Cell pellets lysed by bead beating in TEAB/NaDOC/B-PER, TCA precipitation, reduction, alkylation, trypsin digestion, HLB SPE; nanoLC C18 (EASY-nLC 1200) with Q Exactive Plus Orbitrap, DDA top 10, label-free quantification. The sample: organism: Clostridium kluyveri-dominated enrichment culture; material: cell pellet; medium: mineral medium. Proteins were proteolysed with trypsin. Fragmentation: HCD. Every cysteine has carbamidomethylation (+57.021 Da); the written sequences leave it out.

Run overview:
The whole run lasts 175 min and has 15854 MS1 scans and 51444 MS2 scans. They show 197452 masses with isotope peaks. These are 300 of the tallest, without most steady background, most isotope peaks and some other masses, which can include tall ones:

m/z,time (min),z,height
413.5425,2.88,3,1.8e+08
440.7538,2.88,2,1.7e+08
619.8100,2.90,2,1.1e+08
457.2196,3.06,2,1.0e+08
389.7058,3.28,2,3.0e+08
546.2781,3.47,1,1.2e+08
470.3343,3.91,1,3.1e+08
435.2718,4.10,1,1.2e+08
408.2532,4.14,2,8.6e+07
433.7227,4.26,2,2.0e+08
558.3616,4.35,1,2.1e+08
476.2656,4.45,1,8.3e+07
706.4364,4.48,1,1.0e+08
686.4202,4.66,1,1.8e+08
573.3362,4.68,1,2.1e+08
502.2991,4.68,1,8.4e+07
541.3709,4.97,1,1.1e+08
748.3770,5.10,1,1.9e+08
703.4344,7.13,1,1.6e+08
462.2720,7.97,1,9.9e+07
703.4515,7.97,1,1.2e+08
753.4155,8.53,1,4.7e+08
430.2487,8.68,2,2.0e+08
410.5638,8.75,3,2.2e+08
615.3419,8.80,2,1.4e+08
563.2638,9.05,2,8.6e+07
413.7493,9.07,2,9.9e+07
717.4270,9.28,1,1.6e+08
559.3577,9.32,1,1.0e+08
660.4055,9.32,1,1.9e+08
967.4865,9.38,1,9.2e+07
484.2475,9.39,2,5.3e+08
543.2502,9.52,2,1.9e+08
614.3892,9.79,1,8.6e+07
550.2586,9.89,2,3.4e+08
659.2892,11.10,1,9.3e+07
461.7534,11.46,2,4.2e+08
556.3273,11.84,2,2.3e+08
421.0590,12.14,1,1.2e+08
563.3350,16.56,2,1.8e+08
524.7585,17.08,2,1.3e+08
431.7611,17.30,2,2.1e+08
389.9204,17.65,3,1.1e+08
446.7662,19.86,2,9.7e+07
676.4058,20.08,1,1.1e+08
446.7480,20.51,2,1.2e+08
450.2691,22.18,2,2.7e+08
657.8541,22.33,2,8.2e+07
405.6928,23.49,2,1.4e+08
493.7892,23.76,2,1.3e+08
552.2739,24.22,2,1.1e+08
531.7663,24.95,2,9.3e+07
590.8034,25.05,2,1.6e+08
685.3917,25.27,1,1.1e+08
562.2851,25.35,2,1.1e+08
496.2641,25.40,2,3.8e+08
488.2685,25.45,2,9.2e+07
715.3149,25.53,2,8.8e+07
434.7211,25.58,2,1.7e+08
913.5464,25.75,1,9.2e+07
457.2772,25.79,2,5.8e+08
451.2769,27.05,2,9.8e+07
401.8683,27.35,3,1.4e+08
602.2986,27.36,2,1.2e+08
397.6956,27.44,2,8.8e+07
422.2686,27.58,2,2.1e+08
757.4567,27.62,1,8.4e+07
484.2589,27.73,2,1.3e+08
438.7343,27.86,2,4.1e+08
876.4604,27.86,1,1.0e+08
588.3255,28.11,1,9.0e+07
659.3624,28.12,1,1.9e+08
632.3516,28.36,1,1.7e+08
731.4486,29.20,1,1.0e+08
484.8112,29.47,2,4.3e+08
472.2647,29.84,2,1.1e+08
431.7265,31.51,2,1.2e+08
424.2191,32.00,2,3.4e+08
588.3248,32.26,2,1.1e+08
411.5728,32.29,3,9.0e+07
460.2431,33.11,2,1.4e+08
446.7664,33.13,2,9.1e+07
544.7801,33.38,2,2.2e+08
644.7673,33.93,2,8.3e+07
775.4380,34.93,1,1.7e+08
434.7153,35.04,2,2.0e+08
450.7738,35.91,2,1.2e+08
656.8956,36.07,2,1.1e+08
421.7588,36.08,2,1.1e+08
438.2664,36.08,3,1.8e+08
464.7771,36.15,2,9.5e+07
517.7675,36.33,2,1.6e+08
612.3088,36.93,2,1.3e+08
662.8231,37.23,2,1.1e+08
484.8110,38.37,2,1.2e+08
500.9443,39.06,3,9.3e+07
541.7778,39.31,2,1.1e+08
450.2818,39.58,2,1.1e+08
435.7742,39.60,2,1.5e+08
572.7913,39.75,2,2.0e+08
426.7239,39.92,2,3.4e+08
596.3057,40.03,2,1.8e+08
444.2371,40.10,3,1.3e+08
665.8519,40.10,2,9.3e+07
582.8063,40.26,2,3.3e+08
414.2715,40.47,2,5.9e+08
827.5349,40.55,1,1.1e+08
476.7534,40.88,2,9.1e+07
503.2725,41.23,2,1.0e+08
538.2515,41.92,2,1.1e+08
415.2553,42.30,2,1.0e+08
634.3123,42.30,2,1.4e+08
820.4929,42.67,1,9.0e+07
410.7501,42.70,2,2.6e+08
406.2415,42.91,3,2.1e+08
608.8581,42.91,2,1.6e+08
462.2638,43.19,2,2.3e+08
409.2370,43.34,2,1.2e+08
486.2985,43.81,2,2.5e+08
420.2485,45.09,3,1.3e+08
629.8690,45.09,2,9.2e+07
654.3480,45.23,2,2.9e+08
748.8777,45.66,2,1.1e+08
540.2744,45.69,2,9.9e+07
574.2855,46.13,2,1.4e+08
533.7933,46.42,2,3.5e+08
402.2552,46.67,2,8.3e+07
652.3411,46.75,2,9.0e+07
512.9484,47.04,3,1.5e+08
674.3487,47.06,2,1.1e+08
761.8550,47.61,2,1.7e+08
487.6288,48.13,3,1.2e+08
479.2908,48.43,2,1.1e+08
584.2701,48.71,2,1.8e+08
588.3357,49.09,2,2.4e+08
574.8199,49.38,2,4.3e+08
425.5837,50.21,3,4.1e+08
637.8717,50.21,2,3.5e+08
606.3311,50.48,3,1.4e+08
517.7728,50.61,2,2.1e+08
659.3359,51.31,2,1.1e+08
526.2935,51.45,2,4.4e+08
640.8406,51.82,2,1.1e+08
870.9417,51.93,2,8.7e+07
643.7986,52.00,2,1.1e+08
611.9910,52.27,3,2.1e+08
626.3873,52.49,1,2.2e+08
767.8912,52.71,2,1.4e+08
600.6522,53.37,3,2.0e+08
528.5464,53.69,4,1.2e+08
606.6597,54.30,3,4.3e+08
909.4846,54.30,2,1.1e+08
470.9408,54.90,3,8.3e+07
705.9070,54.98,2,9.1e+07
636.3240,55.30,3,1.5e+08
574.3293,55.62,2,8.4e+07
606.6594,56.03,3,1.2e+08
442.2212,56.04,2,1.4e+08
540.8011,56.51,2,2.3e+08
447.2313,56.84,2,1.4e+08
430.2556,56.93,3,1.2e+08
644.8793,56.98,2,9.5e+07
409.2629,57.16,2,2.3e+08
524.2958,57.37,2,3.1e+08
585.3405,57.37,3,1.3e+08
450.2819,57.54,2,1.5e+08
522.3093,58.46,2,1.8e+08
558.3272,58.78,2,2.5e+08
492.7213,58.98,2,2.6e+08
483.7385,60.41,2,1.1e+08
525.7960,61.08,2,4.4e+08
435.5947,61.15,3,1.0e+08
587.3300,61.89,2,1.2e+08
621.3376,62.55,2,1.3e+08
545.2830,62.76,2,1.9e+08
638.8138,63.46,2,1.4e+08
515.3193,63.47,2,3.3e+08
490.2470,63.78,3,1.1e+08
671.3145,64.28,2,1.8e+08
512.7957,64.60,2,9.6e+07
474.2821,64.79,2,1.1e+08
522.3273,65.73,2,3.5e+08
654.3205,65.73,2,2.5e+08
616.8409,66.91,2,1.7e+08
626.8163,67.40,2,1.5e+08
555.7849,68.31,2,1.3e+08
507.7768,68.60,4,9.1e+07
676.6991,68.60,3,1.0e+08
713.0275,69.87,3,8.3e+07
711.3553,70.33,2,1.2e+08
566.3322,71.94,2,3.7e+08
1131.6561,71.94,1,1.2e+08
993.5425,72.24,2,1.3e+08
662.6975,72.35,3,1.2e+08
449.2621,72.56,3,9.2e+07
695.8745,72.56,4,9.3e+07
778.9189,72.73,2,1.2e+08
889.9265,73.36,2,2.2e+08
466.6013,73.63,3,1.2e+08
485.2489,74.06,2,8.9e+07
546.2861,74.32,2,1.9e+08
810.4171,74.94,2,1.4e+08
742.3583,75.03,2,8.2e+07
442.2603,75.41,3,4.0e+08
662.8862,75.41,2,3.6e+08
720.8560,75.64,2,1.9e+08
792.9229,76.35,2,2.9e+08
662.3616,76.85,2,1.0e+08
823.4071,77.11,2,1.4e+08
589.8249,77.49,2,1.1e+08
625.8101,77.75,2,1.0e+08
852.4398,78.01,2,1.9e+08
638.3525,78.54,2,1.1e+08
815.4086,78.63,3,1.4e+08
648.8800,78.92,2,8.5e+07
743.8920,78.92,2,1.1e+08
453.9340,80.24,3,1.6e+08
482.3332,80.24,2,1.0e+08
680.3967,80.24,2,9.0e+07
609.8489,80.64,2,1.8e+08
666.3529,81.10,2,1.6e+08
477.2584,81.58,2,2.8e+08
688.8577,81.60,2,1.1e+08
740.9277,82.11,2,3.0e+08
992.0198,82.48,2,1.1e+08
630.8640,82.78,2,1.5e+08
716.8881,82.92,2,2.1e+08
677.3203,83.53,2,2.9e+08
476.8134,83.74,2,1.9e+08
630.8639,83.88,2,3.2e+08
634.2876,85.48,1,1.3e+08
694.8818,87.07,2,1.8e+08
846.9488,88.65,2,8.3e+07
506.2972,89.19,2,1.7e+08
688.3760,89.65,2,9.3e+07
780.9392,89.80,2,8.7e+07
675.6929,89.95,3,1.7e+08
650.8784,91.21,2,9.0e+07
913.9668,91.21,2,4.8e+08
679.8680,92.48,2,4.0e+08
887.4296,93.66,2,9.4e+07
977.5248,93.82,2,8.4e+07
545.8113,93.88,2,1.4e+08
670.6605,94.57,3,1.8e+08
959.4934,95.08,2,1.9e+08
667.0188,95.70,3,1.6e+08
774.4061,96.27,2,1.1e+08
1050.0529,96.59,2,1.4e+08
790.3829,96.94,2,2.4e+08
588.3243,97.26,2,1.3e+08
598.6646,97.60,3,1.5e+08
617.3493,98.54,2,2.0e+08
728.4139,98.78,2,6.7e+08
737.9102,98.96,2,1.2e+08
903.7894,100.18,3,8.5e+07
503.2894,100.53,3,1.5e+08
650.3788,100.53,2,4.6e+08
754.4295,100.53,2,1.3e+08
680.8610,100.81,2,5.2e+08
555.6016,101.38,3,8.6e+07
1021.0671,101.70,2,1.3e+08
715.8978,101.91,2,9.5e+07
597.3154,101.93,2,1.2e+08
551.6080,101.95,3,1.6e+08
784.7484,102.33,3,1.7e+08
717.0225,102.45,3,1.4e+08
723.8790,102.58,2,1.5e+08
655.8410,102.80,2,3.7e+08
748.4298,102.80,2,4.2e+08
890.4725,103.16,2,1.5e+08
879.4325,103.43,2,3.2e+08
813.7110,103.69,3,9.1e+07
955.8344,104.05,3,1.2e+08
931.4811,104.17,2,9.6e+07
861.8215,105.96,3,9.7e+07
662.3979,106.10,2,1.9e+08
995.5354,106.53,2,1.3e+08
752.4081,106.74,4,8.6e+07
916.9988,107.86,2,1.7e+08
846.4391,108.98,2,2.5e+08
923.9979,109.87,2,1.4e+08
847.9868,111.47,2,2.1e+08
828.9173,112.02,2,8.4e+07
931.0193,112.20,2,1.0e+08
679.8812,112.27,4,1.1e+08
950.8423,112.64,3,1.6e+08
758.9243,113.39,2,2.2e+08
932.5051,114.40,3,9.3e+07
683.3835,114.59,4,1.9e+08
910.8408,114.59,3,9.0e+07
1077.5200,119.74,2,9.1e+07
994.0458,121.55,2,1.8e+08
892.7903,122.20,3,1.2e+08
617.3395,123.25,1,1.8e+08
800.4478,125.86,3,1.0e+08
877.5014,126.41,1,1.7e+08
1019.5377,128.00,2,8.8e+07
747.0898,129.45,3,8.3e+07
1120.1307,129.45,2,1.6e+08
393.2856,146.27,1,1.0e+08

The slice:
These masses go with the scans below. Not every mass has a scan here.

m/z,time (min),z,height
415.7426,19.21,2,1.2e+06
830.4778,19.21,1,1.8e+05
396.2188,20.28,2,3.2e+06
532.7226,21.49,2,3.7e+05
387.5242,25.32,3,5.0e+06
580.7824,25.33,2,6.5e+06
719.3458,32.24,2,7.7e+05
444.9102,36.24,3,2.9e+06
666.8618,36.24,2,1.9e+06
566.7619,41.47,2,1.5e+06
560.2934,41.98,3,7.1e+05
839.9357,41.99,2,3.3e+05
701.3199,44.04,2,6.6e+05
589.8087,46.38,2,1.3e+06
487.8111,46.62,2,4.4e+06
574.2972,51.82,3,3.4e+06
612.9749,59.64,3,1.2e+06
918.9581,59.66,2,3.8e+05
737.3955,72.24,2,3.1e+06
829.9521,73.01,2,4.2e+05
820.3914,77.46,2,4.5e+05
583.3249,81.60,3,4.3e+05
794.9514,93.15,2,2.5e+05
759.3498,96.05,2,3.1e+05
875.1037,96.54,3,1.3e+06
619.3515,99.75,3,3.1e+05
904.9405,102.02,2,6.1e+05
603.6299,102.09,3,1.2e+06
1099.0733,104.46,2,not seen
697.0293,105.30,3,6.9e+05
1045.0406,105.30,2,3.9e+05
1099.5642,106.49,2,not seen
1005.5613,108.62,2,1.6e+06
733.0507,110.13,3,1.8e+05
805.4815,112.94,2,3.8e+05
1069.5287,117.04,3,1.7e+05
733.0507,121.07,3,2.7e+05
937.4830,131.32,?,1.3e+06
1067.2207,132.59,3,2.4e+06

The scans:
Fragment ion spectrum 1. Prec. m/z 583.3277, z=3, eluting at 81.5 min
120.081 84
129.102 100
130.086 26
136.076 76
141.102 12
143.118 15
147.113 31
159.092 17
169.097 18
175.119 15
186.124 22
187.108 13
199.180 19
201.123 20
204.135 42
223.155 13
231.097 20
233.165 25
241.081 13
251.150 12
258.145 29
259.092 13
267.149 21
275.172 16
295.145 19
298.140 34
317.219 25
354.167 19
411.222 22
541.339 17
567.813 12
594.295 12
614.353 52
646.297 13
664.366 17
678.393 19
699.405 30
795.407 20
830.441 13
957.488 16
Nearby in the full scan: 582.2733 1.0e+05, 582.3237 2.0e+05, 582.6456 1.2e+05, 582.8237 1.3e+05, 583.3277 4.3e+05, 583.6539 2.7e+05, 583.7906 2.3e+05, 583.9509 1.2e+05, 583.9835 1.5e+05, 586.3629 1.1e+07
Ion assignments:
- y1 +K, 147.113
- y2 +G, 204.135
- y3 +I, 317.219
- y6 +PAE, 614.353
- y9 +DID, 957.488
- b5, 541.339
- b6 +H, 678.393
- b10++, 567.813
- y1-H2O, 129.102
- y1-NH3, 130.086
- y2-H2O, 186.124
- y2-NH3, 187.108
- b3-NH3, 298.140
- b4-NH3, 411.222
Leading candidate: KADIIHIDIDPAEIGK
ID confidence: very likely, 90%

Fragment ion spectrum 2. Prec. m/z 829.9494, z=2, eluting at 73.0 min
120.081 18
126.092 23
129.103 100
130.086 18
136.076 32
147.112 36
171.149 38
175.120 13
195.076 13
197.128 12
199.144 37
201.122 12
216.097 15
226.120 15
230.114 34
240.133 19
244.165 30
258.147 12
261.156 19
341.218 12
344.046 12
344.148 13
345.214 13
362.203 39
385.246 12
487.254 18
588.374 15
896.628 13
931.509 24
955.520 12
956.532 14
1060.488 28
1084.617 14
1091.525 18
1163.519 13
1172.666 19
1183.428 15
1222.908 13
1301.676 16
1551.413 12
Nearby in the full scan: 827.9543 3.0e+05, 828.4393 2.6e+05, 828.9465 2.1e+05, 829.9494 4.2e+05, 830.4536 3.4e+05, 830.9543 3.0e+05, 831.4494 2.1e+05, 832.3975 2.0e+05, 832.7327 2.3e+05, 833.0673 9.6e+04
Ion assignments:
- y1 +K, 147.112
- y2 +N, 261.156
- y3 +T, 362.203
- y5 +LI, 588.374
- y8 +LDD, 931.509
- y10 +QI, 1172.666
- y11 +E, 1301.676
- b2 +TQ, 230.114
- b4 +KE, 487.254
- y1-H2O, 129.103
- y1-NH3, 130.086
- int(LDD), 344.148
Leading candidate: TQKEQILDDLITNK
ID confidence: near certain, 99%

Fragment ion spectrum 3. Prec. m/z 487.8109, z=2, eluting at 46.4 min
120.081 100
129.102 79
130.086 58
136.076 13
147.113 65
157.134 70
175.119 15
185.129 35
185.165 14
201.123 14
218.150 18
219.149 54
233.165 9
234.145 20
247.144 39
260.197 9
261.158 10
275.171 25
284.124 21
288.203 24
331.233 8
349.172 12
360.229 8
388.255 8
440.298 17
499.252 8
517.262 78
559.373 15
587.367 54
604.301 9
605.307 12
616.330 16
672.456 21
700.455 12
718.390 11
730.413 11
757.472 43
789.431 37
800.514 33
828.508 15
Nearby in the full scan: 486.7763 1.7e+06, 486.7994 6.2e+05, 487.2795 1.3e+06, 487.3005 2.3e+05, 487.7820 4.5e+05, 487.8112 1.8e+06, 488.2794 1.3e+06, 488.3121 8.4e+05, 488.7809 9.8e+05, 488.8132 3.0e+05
Ion assignments:
- y1 +K, 147.113
- y2 +A, 218.150
- y3 +G, 275.171
- y4 +L, 388.255
- y7++ +LAF, 360.229
- b4, 440.298
- b5 +F, 587.367
- b6 +L, 700.455
- b7 +G, 757.472
- b8 +A, 828.508
- y1-H2O, 129.102
- y1-NH3, 130.086
- y2-NH3, 201.123
- a5, 559.373
- a6, 672.456
- a8, 800.514
- F immonium, 120.081
Leading candidate: RVLAFLGAK
ID confidence: near certain, 99%

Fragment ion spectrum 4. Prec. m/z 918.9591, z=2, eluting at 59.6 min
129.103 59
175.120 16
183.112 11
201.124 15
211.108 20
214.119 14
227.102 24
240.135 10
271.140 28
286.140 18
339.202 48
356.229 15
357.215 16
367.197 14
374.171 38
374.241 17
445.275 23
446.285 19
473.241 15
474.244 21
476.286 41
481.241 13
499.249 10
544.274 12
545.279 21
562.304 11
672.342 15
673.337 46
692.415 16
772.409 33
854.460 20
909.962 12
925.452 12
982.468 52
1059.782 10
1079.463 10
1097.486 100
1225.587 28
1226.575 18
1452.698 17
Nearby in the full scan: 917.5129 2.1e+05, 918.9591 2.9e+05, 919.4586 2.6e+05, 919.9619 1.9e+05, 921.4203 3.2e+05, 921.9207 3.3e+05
Ion assignments:
- y1 +R, 175.120
- y4 +LTS, 476.286
- y8, 925.452
- y9 +G, 982.468
- y10 +N(+0.98), 1097.486
- y11 +K, 1225.587
- y13 +NL, 1452.698
- b3 +EVG, 286.140
- b5 +VN, 499.249
- y10-H2O, 1079.463
- b2-H2O, 211.108
- b4-H2O, 367.197
- b5-H2O, 481.241
- a2, 201.124
- precursor-H2O++, 909.962
- int(VN), 214.119
- int(GVN), 271.140
- int(NLK), 356.229
- int(LKN(+0.98)), 357.215
Leading candidate: EVGVNLKN(+0.98)GYNGDLTSR
ID confidence: near certain, 99%

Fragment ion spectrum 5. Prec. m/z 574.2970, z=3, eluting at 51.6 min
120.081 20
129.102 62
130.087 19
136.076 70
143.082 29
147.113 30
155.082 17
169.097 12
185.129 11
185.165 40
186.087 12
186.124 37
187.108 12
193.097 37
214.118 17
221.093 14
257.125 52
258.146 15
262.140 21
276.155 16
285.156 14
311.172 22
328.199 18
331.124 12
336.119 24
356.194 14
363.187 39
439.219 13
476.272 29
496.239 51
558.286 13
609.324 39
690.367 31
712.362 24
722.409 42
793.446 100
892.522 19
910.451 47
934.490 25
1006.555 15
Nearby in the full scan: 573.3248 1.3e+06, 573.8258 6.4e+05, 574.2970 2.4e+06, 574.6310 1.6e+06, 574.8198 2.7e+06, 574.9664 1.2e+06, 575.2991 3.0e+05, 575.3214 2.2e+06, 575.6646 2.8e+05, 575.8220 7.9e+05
Ion assignments:
- y1 +K, 147.113
- y2 +D, 262.140
- y3 +T, 363.187
- y4 +L, 476.272
- y6 +DV, 690.367
- y8 +GY, 910.451
- b5, 558.286
- b7 +PG, 712.362
- y1-H2O, 129.102
- y1-NH3, 130.087
- int(GVG), 214.118
- int(PGVG), 311.172
- int(NSE), 331.124
- int(GYD), 336.119
- Y immonium, 136.076
Leading candidate: VKNSEPGVGYDVLTDK
ID confidence: near certain, 99%
Probably co-isolated: AANVALIGYEK/2 at m/z 574.82, with b2 143.082, b3 257.125, y2 276.155, b4 356.194, y3 439.219, y4 496.239, y5 609.324, y6 722.409, y7 793.446, y9 1006.555

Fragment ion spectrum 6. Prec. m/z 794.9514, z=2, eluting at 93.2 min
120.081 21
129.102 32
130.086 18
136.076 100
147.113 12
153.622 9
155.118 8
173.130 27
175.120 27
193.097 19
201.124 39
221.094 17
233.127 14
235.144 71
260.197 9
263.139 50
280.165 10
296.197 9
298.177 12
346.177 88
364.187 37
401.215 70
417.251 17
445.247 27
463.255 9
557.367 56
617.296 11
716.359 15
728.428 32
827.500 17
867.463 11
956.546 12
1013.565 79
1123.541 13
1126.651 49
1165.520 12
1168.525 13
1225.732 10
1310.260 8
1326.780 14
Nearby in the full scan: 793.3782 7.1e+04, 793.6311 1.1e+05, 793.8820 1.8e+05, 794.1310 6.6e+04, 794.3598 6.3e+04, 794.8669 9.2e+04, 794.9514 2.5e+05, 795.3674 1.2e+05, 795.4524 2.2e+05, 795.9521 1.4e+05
Ion assignments:
- y1 +K, 147.113
- y2 +I, 260.197
- y5 +PSI, 557.367
- y7 +GN, 728.428
- y8 +V, 827.500
- y9 +E, 956.546
- y10 +G, 1013.565
- y11 +I, 1126.651
- y12 +V, 1225.732
- y13 +T, 1326.780
- b2 +YV, 263.139
- b3 +T, 364.187
- b4 +V, 463.255
- y1-H2O, 129.102
- y1-NH3, 130.086
- b3-H2O, 346.177
- b4-H2O, 445.247
- a2, 235.144
- int(VT-CO), 173.130
- int(VT), 201.124
- int(PSI-H2O), 280.165
- int(PSI), 298.177
- Y immonium, 136.076
Leading candidate: YVTVIGEVGNPSIIK
ID confidence: near certain, 99%

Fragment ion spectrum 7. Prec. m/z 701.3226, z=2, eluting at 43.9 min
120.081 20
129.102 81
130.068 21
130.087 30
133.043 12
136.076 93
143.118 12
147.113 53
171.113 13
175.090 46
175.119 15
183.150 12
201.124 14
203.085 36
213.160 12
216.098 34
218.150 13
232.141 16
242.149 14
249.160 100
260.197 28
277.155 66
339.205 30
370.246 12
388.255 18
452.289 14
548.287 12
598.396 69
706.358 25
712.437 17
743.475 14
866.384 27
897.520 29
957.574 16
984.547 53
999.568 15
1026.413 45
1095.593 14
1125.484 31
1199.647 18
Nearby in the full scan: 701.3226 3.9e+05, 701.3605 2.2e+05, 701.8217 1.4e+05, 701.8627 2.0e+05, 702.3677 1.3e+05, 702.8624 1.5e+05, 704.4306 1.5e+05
Ion assignments:
- y1 +K, 147.113
- y2 +A, 218.150
- y5 +GCI, 548.287
- y7 +GT, 706.358
- y8 +C, 866.384
- y9 +C, 1026.413
- y10 +V, 1125.484
- b2 +IY, 277.155
- y1-H2O, 129.102
- y1-NH3, 130.087
- y2-NH3, 201.124
- a2, 249.160
- int(GTG), 216.098
- C(cam) immonium, 133.043
- Y immonium, 136.076
Leading candidate: IYVCCGTGCIAK
ID confidence: near certain, 98%

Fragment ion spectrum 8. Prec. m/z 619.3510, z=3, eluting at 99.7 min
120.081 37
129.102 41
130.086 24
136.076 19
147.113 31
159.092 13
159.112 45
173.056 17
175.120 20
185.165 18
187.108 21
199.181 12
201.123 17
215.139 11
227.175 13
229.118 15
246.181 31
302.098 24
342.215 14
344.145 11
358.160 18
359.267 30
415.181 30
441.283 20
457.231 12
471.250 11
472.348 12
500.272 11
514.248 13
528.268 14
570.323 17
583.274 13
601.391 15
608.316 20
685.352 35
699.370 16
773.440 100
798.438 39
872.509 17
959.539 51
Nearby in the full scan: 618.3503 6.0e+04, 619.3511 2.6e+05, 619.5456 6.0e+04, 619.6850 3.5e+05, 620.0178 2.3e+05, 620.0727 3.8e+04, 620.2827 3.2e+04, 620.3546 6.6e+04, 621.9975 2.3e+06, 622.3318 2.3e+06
Ion assignments:
- y1 +K, 147.113
- y2 +V, 246.181
- y3 +L, 359.267
- y4 +I, 472.348
- y5 +E, 601.391
- y7 +GD, 773.440
- y8 +V, 872.509
- y9 +S, 959.539
- b3 +VNK, 342.215
- b4 +V, 441.283
- b5 +E, 570.323
- b6 +D, 685.352
- b7 +I, 798.438
- y1-H2O, 129.102
- y1-NH3, 130.086
- y13-H2O++, 699.370
- int(VS-CO), 159.112
- int(GD), 173.056
- int(VS), 187.108
- int(IL-CO), 199.181
- int(VE-CO), 201.123
- int(IL), 227.175
- int(VE), 229.118
- int(GDE), 302.098
- int(VED), 344.145
- int(EDI), 358.160
- int(GDEI), 415.181
- int(VEDI), 457.231
Leading candidate: VNKVEDIVSVGDEILVK
ID confidence: near certain, 99%

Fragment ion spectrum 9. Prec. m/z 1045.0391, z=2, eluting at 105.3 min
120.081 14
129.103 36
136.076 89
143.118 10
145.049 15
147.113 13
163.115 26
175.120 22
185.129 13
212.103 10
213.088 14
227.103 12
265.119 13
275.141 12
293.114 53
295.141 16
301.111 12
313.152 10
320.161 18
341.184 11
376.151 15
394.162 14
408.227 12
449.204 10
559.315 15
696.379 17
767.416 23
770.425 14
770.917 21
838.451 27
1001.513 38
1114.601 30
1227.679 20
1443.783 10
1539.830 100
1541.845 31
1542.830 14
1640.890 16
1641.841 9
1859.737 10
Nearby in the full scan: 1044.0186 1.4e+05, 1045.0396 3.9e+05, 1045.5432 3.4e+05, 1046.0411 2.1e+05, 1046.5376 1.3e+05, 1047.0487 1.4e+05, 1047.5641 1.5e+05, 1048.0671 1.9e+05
Ion assignments:
- y1 +R, 175.120
- y5, 559.315
- y6 +H, 696.379
- y7 +A, 767.416
- y8 +A, 838.451
- y9 +Y, 1001.513
- y10 +L, 1114.601
- y11 +I, 1227.679
- y15, 1539.830
- y15++, 770.425
- y16 +T, 1640.890
- b3 +GVY, 320.161
- b4 +E, 449.204
- a2, 129.103
- int(AL), 185.129
- int(PGG), 212.103
- int(YE-CO), 265.119
- int(YE), 293.114
- int(TPGG), 313.152
- int(YET-H2O), 376.151
- int(YET), 394.162
- Y immonium, 136.076
Leading candidate: GVYETPGGTILYAAHAALER
ID confidence: near certain, 99%

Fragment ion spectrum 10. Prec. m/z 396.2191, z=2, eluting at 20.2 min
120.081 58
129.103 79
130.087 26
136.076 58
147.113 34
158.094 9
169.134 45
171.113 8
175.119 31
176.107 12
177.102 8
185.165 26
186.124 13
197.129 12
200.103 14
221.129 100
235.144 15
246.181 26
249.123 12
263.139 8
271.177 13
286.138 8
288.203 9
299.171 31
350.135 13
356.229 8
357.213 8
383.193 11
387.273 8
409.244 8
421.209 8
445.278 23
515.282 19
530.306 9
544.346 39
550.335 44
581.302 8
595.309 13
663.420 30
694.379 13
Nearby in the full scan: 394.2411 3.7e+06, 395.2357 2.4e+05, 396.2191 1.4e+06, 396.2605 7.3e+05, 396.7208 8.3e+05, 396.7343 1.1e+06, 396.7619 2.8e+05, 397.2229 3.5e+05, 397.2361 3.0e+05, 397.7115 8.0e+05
Ion assignments:
- y1 +K, 147.113
- y2 +V, 246.181
- y3 +Y, 409.244
- y5 +AD, 595.309
- y6 +V, 694.379
- b2 +PV, 197.129
- b4 +AD, 383.193
- y1-H2O, 129.103
- y1-NH3, 130.087
- a2, 169.134
- int(VAD), 286.138
- int(ADY), 350.135
- Y immonium, 136.076
Leading candidate: PVADYVK
ID confidence: near certain, 98%

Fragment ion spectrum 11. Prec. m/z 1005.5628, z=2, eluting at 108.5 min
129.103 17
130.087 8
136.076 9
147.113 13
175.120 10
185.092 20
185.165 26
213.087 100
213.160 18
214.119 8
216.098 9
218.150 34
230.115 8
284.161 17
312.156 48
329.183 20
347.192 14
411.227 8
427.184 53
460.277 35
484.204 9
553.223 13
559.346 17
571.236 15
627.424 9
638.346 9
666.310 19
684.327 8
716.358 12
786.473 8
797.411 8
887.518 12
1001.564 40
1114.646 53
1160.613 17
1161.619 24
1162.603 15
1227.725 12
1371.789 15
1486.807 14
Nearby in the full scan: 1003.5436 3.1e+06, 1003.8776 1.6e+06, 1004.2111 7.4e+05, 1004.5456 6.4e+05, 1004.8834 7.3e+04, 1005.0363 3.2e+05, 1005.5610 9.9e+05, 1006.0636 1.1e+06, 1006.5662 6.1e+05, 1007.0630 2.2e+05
Ion assignments:
- y1 +K, 147.113
- y2 +A, 218.150
- y3 +E, 347.192
- y4 +L, 460.277
- y5 +V, 559.346
- y7 +NL, 786.473
- y8 +T, 887.518
- y9 +N, 1001.564
- y10 +I, 1114.646
- y11 +I, 1227.725
- y13 +GS, 1371.789
- y14 +D, 1486.807
- b2 +VL, 213.160
- y1-H2O, 129.103
- y1-NH3, 130.087
- y3-H2O, 329.183
- a2, 185.165
- int(PD-CO), 185.092
- int(PD), 213.087
- int(NT), 216.098
- int(PDV), 312.156
- int(PDVD), 427.184
- int(PDVDG), 484.204
- int(PDVDGS), 571.236
Leading candidate: VLPDVDGSIINTNLVLEAK
ID confidence: near certain, 99%

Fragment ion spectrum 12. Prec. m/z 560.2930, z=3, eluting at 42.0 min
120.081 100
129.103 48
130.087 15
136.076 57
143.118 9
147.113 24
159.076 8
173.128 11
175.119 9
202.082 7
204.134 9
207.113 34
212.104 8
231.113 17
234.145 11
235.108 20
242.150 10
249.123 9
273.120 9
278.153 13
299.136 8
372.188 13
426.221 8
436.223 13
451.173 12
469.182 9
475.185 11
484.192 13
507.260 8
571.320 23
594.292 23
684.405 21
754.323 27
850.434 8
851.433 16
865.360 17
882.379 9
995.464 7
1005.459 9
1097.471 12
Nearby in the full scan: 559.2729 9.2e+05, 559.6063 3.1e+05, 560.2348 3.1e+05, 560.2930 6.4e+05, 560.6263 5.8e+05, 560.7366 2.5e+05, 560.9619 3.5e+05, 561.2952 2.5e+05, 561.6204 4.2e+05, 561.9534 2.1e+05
Ion assignments:
- y1 +K, 147.113
- y2 +M, 278.153
- y4 +SA, 436.223
- y5 +A, 507.260
- y6 +S, 594.292
- y7 +C, 754.323
- y8 +Q, 882.379
- y9 +L, 995.464
- b6, 571.320
- b7 +I, 684.405
- y1-H2O, 129.103
- y1-NH3, 130.087
- y8-NH3, 865.360
- int(NSA), 273.120
- int(NSAV), 372.188
Leading candidate: AKNSAVILQCSASAMK
ID confidence: near certain, 99%

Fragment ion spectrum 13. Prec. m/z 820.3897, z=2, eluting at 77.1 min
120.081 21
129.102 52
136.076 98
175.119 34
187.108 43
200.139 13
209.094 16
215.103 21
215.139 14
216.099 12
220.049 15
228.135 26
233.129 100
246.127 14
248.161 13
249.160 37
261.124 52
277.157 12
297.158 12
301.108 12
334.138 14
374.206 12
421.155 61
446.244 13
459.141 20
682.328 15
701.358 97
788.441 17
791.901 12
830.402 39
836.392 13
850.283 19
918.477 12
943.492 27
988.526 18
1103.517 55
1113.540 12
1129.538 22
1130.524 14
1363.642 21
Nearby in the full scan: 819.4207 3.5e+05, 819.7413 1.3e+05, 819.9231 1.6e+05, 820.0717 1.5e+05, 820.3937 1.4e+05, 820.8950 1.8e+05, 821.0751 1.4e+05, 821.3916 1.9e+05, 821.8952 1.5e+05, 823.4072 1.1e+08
Ion assignments:
- y1 +R, 175.119
- y7, 701.358
- y8 +E, 830.402
- y9 +I, 943.492
- y10 +C, 1103.517
- y12 +PY, 1363.642
- y12++, 682.328
- b2 +YI, 277.157
- b3 +P, 374.206
- a2, 249.160
- int(VGA), 228.135
- int(PYC), 421.155
- Y immonium, 136.076
Leading candidate: YIPYCIEPSVGADR
ID confidence: near certain, 99%

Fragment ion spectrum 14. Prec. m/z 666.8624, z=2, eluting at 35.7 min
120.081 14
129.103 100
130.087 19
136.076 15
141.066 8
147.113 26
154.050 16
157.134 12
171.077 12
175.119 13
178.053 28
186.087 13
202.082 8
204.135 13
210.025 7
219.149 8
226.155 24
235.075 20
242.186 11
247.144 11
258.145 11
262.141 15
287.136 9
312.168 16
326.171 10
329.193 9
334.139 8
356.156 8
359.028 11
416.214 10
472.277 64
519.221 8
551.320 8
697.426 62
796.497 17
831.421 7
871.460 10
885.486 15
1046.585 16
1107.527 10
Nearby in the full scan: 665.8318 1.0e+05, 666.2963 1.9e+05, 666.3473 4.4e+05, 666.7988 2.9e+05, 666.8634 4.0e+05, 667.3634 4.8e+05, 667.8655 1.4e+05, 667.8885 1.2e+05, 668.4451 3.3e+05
Ion assignments:
- y1 +K, 147.113
- y2 +D, 262.141
- y4 +PI, 472.277
- y6 +PK, 697.426
- y7 +V, 796.497
- y9 +SY, 1046.585
- b3 +GGA, 186.087
- b4 +T, 287.136
- y1-H2O, 129.103
- y1-NH3, 130.087
- b5-H2O, 356.156
- b6-H2O, 519.221
- int(PID), 326.171
- int(PKPID), 551.320
- Y immonium, 136.076
Leading candidate: GGATSYVPKPIDK
ID confidence: near certain, 99%

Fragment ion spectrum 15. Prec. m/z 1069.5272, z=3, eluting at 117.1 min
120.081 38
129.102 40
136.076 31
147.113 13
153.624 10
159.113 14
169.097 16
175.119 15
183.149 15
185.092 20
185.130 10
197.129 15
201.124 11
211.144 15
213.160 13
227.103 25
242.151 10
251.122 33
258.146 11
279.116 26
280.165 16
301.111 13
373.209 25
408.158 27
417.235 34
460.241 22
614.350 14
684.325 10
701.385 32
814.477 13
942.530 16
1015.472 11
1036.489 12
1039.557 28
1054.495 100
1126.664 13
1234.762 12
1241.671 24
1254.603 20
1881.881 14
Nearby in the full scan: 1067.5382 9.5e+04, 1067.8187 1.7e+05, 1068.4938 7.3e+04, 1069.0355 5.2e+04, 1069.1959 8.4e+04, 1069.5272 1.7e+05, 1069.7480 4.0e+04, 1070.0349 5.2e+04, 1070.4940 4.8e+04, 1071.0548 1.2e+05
Ion assignments: -
Leading candidate: no reliable match

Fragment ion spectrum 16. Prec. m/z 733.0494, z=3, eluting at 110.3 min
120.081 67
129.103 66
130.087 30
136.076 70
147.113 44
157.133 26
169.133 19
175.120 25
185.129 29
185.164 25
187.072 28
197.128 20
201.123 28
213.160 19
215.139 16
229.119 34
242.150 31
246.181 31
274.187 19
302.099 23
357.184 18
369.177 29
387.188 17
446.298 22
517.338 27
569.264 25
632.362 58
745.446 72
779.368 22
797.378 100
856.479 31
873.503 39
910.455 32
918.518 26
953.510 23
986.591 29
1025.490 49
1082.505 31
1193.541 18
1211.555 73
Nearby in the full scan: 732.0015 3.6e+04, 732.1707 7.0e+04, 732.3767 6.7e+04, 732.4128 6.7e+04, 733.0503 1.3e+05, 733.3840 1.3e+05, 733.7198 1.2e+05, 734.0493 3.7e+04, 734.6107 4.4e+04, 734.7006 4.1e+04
Ion assignments:
- y1 +K, 147.113
- y2 +V, 246.181
- y4 +SL, 446.298
- y5 +A, 517.338
- y6 +D, 632.362
- y7 +L, 745.446
- y8 +Q, 873.503
- y9 +L, 986.591
- b3 +EAR, 357.184
- b5 +PD, 569.264
- b7 +LD, 797.378
- b8 +I, 910.455
- b9 +D, 1025.490
- b10 +G, 1082.505
- b11 +E, 1211.555
- y1-H2O, 129.103
- y1-NH3, 130.087
- y4-NH3++, 215.139
- y8-NH3, 856.479
- b7-H2O, 779.368
- b11-H2O, 1193.541
- int(LV-CO), 185.164
- int(GE), 187.072
- int(SL), 201.123
- int(LV), 213.160
- int(DL), 229.119
- int(LQ), 242.150
- int(DGE), 302.099
- int(LDAS), 387.188
Leading candidate: EARPDLDIDGELQLDASLVK
ID confidence: near certain, 99%

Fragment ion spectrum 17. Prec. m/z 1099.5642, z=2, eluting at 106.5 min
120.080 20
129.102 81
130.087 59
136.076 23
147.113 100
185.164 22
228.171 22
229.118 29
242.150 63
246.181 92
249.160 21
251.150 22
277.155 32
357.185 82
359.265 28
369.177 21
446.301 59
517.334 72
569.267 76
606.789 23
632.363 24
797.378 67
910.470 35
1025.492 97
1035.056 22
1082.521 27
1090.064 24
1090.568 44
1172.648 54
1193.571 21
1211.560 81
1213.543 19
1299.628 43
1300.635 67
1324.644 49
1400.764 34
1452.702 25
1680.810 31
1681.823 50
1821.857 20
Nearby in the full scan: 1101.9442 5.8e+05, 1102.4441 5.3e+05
Ion assignments:
- y1 +K, 147.113
- y2 +V, 246.181
- y3 +L, 359.265
- y4 +S, 446.301
- y5 +A, 517.334
- y6 +D, 632.363
- y11, 1172.648
- y13 +ID, 1400.764
- b3 +EAR, 357.185
- b5 +PD, 569.267
- b7 +LD, 797.378
- b8 +I, 910.470
- b9 +D, 1025.492
- b10 +G, 1082.521
- b11 +E, 1211.560
- b12 +L, 1324.644
- b13 +Q, 1452.702
- b15 +LD, 1680.810
- y1-H2O, 129.102
- y1-NH3, 130.087
- y2-H2O, 228.171
- b17-NH3, 1821.857
- precursor-H2O++, 1090.064
- precursor-NH3++, 1090.568
- int(DL), 229.118
- int(LQ), 242.150
- b15 isotope, 1681.823
Leading candidate: EARPDLDIDGELQLDASLVK picked at isotope +1
ID confidence: very likely, 90%

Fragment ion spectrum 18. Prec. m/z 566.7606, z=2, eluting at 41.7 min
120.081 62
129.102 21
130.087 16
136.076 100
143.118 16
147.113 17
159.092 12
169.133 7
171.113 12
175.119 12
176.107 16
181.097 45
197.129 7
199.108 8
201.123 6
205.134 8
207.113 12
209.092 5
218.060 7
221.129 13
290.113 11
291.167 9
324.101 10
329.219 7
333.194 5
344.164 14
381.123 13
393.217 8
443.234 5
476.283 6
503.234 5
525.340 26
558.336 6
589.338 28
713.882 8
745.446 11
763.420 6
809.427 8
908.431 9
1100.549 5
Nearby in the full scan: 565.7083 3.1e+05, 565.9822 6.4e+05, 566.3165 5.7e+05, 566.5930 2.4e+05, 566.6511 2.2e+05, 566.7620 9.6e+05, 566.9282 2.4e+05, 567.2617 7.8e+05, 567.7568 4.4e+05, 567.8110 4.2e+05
Ion assignments:
- y1 +K, 147.113
- y3 +M(+15.99)V, 393.217
- y5 +PV, 589.338
- y7 +GY, 809.427
- b2 +YC, 324.101
- b3 +G, 381.123
- y1-H2O, 129.102
- y1-NH3, 130.087
- y3-CH4SO, 329.219
- y5-CH4SO, 525.340
- int(PVM(+15.99)), 344.164
- int(PVM(+15.99)V), 443.234
- Y immonium, 136.076
Leading candidate: YCGYPVM(+15.99)VK
ID confidence: near certain, 99%

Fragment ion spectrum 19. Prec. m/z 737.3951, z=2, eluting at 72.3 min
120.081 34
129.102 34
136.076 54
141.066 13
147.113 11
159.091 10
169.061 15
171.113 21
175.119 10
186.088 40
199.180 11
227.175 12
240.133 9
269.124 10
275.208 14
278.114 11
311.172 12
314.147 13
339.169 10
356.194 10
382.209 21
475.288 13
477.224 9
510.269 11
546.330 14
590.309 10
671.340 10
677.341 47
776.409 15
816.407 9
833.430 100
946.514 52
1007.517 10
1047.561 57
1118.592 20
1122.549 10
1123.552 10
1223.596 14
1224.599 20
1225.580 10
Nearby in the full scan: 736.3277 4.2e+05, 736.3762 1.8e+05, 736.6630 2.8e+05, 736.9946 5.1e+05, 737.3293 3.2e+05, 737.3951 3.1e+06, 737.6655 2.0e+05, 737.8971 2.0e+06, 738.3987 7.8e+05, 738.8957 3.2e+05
Ion assignments:
- y1 +R, 175.119
- y4 +ACA, 477.224
- y5 +L, 590.309
- y6 +S, 677.341
- y7 +V, 776.409
- y8 +G, 833.430
- y9 +L, 946.514
- y10 +T, 1047.561
- y11 +A, 1118.592
- b2 +LG, 171.113
- b4 +AN, 356.194
- y8-NH3, 816.407
- b4-NH3, 339.169
- b6-H2O, 510.269
- int(AN), 186.088
- int(GANA), 314.147
Leading candidate: LGANATLGVSLACAR
ID confidence: near certain, 99%

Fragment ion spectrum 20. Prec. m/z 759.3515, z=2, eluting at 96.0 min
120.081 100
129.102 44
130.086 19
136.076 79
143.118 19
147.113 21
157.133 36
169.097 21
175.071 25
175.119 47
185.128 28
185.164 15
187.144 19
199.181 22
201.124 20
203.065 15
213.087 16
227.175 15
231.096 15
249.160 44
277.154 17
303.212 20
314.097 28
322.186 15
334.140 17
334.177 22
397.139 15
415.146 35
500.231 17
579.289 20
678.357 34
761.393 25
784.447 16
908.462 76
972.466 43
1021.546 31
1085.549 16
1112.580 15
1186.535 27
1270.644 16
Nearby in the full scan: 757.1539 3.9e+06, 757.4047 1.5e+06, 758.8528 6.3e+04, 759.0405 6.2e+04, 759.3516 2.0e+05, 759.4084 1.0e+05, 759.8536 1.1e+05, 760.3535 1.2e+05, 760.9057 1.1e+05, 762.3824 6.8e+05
Ion assignments:
- y1 +R, 175.119
- y2 +F, 322.186
- y4 +EQ, 579.289
- y5 +V, 678.357
- y7 +FM(+15.99), 972.466
- y8 +L, 1085.549
- b2 +DS, 203.065
- y6-CH4SO, 761.393
- y7-CH4SO, 908.462
- y8-CH4SO, 1021.546
- b3-H2O, 314.097
- b4-H2O, 415.146
- a2, 175.071
- F immonium, 120.081
Leading candidate: DSETLFM(+15.99)VEQFR
ID confidence: near certain, 99%

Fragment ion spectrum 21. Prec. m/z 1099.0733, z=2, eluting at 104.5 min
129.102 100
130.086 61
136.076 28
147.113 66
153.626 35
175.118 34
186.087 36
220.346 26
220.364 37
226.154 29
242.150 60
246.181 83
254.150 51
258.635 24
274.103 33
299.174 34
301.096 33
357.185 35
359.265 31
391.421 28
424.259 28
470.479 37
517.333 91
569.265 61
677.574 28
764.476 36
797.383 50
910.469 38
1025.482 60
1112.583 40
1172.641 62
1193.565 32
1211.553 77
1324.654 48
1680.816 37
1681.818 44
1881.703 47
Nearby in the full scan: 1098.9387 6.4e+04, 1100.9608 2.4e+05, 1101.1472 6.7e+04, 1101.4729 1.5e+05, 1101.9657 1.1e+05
Same neutral mass as scan 16, in a different charge state, but 6 min earlier. Recurring here: that scan's b5, b7, b8, b9, b11, y1, y2 and y5.
Ion assignments:
- y1 +K, 147.113
- y2 +V, 246.181
- y3 +L, 359.265
- y5 +AS, 517.333
- y11, 1172.641
- b3 +EAR, 357.185
- b5 +PD, 569.265
- b7 +LD, 797.383
- b8 +I, 910.469
- b9 +D, 1025.482
- b11 +GE, 1211.553
- b12 +L, 1324.654
- b15 +QLD, 1680.816
- y1-H2O, 129.102
- y1-NH3, 130.086
- b11-H2O, 1193.565
- int(LQ), 242.150
- int(DAS), 274.103
- b15 isotope, 1681.818
Leading candidate: EARPDLDIDGELQLDASLVK
ID confidence: near certain, 99%

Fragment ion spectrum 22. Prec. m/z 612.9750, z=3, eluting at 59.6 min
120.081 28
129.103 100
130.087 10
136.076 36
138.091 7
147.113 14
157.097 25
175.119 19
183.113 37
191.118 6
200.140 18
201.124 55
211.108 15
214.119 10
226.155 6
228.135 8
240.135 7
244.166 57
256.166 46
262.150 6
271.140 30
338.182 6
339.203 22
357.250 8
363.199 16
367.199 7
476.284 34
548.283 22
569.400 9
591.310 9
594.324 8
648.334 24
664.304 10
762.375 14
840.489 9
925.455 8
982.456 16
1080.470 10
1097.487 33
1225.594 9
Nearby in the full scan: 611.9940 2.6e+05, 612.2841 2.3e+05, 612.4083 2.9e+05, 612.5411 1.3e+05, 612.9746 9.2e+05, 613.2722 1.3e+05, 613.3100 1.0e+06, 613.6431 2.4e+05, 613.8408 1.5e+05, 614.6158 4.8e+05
The same neutral mass as scan 4, in a different charge state and at about the same time. Shared peaks include that scan's y1, y4, y9 and y10.
Ion assignments:
- y1 +R, 175.119
- y2 +S, 262.150
- y3 +T, 363.199
- y4 +L, 476.284
- y5 +D, 591.310
- y6 +G, 648.334
- y7 +N, 762.375
- y9 +GY, 982.456
- y10 +N(+0.98), 1097.487
- b2-H2O, 211.108
- b4-H2O, 367.199
- b6-H2O, 594.324
- a2, 201.124
- int(VGV), 256.166
- int(GVN), 271.140
- Y immonium, 136.076
Leading candidate: EVGVNLKN(+0.98)GYNGDLTSR
ID confidence: near certain, 98%

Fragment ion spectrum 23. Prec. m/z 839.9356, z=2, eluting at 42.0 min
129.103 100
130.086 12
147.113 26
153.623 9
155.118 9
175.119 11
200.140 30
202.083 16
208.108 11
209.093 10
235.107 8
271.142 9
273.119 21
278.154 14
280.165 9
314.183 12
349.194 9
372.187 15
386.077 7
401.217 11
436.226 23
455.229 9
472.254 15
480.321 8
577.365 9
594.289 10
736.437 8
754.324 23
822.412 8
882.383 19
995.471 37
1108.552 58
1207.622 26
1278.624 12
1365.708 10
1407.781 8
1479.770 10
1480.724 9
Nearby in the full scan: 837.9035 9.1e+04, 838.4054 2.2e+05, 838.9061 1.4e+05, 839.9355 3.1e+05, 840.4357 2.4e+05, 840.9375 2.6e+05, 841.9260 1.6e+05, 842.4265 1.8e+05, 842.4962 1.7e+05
Same neutral mass as scan 12, in a different charge state and at about the same time. Shared peaks include scan 12's y1, y2, y4, y6, y7, y8 and y9.
Ion assignments:
- y1 +K, 147.113
- y2 +M, 278.154
- y3 +A, 349.194
- y4 +S, 436.226
- y6 +SA, 594.289
- y7 +C, 754.324
- y8 +Q, 882.383
- y9 +L, 995.471
- y10 +I, 1108.552
- y11 +V, 1207.622
- y13 +SA, 1365.708
- b2 +AK, 200.140
- b3 +N, 314.183
- b4 +S, 401.217
- b5 +A, 472.254
- y1-H2O, 129.103
- y1-NH3, 130.086
- b5-NH3, 455.229
- int(NS), 202.083
- int(NSA), 273.119
- int(NSAV), 372.187
Leading candidate: AKNSAVILQCSASAMK
ID confidence: near certain, 99%

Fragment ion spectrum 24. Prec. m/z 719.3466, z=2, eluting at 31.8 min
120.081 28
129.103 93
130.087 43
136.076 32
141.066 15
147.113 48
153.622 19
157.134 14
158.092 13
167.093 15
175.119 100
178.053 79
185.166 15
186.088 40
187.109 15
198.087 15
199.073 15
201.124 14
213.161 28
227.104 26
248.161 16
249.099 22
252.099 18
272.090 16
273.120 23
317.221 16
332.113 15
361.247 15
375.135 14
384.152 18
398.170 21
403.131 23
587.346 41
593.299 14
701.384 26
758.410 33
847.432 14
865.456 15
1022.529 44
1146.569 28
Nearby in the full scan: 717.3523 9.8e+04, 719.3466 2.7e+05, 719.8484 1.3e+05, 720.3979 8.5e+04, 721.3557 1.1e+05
Ion assignments:
- y1 +K, 147.113
- y2 +T, 248.161
- y3 +I, 361.247
- y5 +PE, 587.346
- y6 +N, 701.384
- y7 +G, 758.410
- y9 +TY, 1022.529
- b2 +AN, 186.088
- y1-H2O, 129.103
- y1-NH3, 130.087
- b4-H2O, 398.170
- a2, 158.092
- Y immonium, 136.076
Leading candidate: ANTETYGNPEITK
ID confidence: near certain, 99%

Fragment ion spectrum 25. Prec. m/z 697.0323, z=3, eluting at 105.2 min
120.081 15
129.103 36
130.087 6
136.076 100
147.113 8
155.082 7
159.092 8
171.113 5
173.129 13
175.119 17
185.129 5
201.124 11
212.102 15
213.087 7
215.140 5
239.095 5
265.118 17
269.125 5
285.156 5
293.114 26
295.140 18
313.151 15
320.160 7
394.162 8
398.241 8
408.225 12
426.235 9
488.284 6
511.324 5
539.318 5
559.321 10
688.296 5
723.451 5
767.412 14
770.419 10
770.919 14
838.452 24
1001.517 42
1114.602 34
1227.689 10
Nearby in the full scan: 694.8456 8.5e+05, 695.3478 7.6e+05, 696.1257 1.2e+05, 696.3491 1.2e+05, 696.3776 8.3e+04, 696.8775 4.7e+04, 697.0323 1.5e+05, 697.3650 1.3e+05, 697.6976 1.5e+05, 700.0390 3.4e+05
The same neutral mass as scan 9, in a different charge state and at about the same time. Recurring here: that scan's y1, y5, y7, y8, y9, y10, y11 and y15++.
Ion assignments:
- y1 +R, 175.119
- y4 +ALE, 488.284
- y5 +A, 559.321
- y7 +AH, 767.412
- y8 +A, 838.452
- y9 +Y, 1001.517
- y10 +L, 1114.602
- y11 +I, 1227.689
- y15++, 770.419
- b3 +GVY, 320.160
- a2, 129.103
- int(PG), 155.082
- int(AL), 185.129
- int(PGG), 212.102
- int(TI), 215.140
- int(YE-CO), 265.118
- int(YE), 293.114
- int(TPGG), 313.151
- int(YET), 394.162
- int(PGGTI), 426.235
- int(PGGTIL), 539.318
- Y immonium, 136.076
- y15++ isotope, 770.919
Leading candidate: GVYETPGGTILYAAHAALER
ID confidence: near certain, 99%

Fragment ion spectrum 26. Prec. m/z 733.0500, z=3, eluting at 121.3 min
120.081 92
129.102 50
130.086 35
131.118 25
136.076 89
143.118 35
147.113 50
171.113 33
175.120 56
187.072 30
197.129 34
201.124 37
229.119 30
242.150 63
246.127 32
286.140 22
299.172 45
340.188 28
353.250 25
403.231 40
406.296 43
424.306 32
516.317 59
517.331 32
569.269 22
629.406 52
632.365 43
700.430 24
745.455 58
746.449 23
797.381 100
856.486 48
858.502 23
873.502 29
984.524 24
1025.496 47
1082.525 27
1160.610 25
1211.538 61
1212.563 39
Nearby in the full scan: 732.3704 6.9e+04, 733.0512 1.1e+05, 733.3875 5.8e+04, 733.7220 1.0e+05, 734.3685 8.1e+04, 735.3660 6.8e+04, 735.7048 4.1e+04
The same precursor as scan 16, but 11 min later. Shared peaks include that scan's b9, b10, b11, y1, y5, y6, y7 and y8.
Ion assignments:
- y1 +K, 147.113
- y5, 517.331
- y6 +D, 632.365
- y7 +L, 745.455
- y8 +Q, 873.502
- b5, 569.269
- b7 +LD, 797.381
- b9 +ID, 1025.496
- b10 +G, 1082.525
- b11 +E, 1211.538
- y1-H2O, 129.102
- y1-NH3, 130.086
- y8-NH3, 856.486
- int(IDG), 286.140
Leading candidate: EARPDLDIDGELQLDASLVK
ID confidence: near certain, 99%

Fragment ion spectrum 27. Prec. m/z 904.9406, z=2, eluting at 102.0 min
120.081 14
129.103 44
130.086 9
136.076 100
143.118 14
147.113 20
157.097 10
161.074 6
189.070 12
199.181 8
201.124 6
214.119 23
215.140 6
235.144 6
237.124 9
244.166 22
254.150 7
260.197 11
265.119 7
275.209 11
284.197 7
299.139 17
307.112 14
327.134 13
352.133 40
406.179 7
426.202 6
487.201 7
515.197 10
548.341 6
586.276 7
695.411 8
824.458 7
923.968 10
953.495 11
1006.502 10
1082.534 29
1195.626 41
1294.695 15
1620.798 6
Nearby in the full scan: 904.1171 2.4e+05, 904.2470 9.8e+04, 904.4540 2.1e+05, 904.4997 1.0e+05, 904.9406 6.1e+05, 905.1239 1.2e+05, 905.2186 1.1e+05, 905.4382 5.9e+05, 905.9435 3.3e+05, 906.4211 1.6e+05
Ion assignments:
- y1 +K, 147.113
- y2 +K, 275.209
- y5 +SSV, 548.341
- y6 +F, 695.411
- y7 +E, 824.458
- y8 +E, 953.495
- y9 +E, 1082.534
- y10 +L, 1195.626
- y11 +V, 1294.695
- b2 +GM, 189.070
- b3 +Y, 352.133
- b4 +Y, 515.197
- y1-H2O, 129.103
- y1-NH3, 130.086
- a2, 161.074
- a4, 487.201
- int(YY-CO), 299.139
- int(YY), 327.134
- int(YYV), 426.202
- F immonium, 120.081
- Y immonium, 136.076
Leading candidate: GMYYVLEEEFSSVKK
ID confidence: near certain, 99%

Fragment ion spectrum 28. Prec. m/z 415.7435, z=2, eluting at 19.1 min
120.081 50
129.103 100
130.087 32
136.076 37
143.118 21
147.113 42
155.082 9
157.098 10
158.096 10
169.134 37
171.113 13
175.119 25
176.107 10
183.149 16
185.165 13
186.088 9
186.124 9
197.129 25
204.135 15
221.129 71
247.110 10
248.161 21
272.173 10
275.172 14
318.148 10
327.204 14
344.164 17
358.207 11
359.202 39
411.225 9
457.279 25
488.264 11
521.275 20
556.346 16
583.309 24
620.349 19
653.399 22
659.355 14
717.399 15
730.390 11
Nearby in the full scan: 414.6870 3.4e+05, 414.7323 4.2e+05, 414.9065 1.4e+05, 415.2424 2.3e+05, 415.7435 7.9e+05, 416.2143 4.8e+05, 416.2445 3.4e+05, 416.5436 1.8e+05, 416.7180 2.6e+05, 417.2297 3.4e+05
Ion assignments:
- y1 +K, 147.113
- y2 +G, 204.135
- y3 +A, 275.172
- y5 +M(+15.99)V, 521.275
- y6 +V, 620.349
- y7 +P, 717.399
- y7++, 359.202
- y1-H2O, 129.103
- y1-NH3, 130.087
- y2-H2O, 186.124
- y5-CH4SO, 457.279
- y6-CH4SO, 556.346
- y7-CH4SO, 653.399
- y7-CH4SO++, 327.204
- a2, 183.149
- int(M(+15.99)VA), 318.148
- int(PVM(+15.99)), 344.164
Leading candidate: IPVM(+15.99)VAGK
ID confidence: near certain, 99%

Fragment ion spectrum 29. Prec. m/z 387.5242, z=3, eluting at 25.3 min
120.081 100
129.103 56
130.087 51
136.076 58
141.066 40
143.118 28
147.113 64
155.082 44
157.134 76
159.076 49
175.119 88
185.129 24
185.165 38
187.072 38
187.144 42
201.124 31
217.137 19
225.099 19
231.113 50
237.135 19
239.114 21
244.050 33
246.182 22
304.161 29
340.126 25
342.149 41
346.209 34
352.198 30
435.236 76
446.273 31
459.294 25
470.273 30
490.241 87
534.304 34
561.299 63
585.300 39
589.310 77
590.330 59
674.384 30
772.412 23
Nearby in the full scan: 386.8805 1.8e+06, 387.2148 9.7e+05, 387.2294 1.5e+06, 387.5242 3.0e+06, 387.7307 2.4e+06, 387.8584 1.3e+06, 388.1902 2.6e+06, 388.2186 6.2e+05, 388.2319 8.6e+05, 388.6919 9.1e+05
Ion assignments:
- y1 +K, 147.113
- y2 +V, 246.182
- y4 +SH, 470.273
- y5 +D, 585.300
- y1-H2O, 129.103
- y1-NH3, 130.087
- F immonium, 120.081
Leading candidate: EAVEFDSHVK
ID confidence: very likely, 90%

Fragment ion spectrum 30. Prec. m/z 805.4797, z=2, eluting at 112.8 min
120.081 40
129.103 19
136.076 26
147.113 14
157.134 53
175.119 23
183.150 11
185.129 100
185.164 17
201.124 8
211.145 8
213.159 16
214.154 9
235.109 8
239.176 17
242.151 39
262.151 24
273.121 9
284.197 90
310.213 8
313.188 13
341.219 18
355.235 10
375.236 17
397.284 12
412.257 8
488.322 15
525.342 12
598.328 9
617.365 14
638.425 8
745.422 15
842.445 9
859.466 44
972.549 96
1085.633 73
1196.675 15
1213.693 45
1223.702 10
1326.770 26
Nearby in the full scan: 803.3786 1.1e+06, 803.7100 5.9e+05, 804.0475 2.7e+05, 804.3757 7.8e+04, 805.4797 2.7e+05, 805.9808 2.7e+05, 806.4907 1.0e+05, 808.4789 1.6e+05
Ion assignments:
- y1 +R, 175.119
- y2 +S, 262.151
- y3 +I, 375.236
- y4 +I, 488.322
- y5 +E, 617.365
- y6 +Q, 745.422
- y7 +N, 859.466
- y8 +I, 972.549
- y9 +I, 1085.633
- y10 +Q, 1213.693
- y11 +L, 1326.770
- b2 +AL, 185.129
- b3 +V, 284.197
- b4 +L, 397.284
- b5 +Q, 525.342
- b6 +I, 638.425
- y7-NH3, 842.445
- y10-NH3, 1196.675
- a2, 157.134
- int(LV-CO), 185.164
- int(IS), 201.124
- int(LV), 213.159
- int(LQ-CO), 214.154
- int(LQ), 242.151
- int(VLQ), 341.219
- int(LQI), 355.235
Leading candidate: ALVLQIINQEIISR
ID confidence: very likely, 90%

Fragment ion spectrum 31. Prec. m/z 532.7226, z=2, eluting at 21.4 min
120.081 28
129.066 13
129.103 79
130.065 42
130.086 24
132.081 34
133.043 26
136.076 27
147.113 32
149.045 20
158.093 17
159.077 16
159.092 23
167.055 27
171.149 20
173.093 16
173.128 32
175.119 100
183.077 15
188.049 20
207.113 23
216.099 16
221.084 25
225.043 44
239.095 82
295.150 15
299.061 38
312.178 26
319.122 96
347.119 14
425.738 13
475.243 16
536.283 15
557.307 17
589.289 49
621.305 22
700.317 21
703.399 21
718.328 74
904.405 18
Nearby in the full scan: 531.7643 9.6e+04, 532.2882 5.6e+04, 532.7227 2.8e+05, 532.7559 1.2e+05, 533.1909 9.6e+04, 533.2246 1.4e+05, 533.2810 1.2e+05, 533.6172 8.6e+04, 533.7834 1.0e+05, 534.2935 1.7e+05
Ion assignments:
- y1 +R, 175.119
- y2 +H, 312.178
- y3 +Y, 475.243
- y4 +N, 589.289
- y4++, 295.150
- y5 +E, 718.328
- y6 +W, 904.405
- b2 +CW, 347.119
- y1-NH3, 158.093
- y5-H2O, 700.317
- a1, 133.043
- a2, 319.122
- Y immonium, 136.076
- W immonium, 159.092
Leading candidate: CWENYHR
ID confidence: near certain, 99%

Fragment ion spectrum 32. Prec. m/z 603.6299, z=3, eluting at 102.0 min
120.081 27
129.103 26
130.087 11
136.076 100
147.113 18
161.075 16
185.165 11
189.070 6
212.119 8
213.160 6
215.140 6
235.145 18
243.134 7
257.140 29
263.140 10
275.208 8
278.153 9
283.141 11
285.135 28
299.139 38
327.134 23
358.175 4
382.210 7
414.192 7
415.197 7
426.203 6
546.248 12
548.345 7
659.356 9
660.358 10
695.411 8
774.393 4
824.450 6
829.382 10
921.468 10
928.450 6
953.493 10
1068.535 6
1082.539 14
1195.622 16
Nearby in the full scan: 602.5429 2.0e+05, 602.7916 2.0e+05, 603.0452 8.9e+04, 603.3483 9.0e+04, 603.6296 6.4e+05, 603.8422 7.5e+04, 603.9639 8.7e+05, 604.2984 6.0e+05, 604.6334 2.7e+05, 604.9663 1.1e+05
The same neutral mass as scan 27, at another charge and at about the same time. Recurring here: that scan's y1, y2, y5, y6, y7, y8, y9 and y10.
Ion assignments:
- y1 +K, 147.113
- y2 +K, 275.208
- y5 +SSV, 548.345
- y6 +F, 695.411
- y7 +E, 824.450
- y8 +E, 953.493
- y9 +E, 1082.539
- y10 +L, 1195.622
- b2 +GM, 189.070
- y1-H2O, 129.103
- y1-NH3, 130.087
- a2, 161.075
- int(VL-CO), 185.165
- int(VL), 213.160
- int(LE-CO), 215.140
- int(YV-CO), 235.145
- int(LE), 243.134
- int(YV), 263.140
- int(YY-CO), 299.139
- int(YY), 327.134
- int(YYV), 426.203
- F immonium, 120.081
- Y immonium, 136.076
Leading candidate: GMYYVLEEEFSSVKK
ID confidence: near certain, 99%

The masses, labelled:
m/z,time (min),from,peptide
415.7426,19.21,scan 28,IPVM(+15.99)VAGK
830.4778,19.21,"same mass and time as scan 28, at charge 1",IPVM(+15.99)VAGK
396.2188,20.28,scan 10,PVADYVK
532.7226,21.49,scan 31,CWENYHR
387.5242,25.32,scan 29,EAVEFDSHVK
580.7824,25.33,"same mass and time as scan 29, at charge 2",EAVEFDSHVK
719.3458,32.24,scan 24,ANTETYGNPEITK
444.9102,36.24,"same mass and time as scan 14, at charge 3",GGATSYVPKPIDK
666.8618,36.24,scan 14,GGATSYVPKPIDK
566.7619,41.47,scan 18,YCGYPVM(+15.99)VK
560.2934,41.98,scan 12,AKNSAVILQCSASAMK
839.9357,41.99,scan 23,AKNSAVILQCSASAMK
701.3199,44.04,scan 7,IYVCCGTGCIAK
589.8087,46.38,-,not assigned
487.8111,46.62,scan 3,RVLAFLGAK
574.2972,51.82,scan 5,VKNSEPGVGYDVLTDK
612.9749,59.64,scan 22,EVGVNLKN(+0.98)GYNGDLTSR
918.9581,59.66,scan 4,EVGVNLKN(+0.98)GYNGDLTSR
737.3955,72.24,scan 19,LGANATLGVSLACAR
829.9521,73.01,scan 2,TQKEQILDDLITNK
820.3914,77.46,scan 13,YIPYCIEPSVGADR
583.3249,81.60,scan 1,KADIIHIDIDPAEIGK
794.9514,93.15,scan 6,YVTVIGEVGNPSIIK
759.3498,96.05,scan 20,DSETLFM(+15.99)VEQFR
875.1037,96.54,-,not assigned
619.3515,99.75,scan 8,VNKVEDIVSVGDEILVK
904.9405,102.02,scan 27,GMYYVLEEEFSSVKK
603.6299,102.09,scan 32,GMYYVLEEEFSSVKK
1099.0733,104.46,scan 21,EARPDLDIDGELQLDASLVK
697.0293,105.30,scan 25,GVYETPGGTILYAAHAALER
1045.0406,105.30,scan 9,GVYETPGGTILYAAHAALER
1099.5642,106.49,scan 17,EARPDLDIDGELQLDASLVK picked at isotope +1
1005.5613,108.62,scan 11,VLPDVDGSIINTNLVLEAK
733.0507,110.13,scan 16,EARPDLDIDGELQLDASLVK
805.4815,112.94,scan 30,ALVLQIINQEIISR
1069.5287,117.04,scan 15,not assigned
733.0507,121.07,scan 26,EARPDLDIDGELQLDASLVK
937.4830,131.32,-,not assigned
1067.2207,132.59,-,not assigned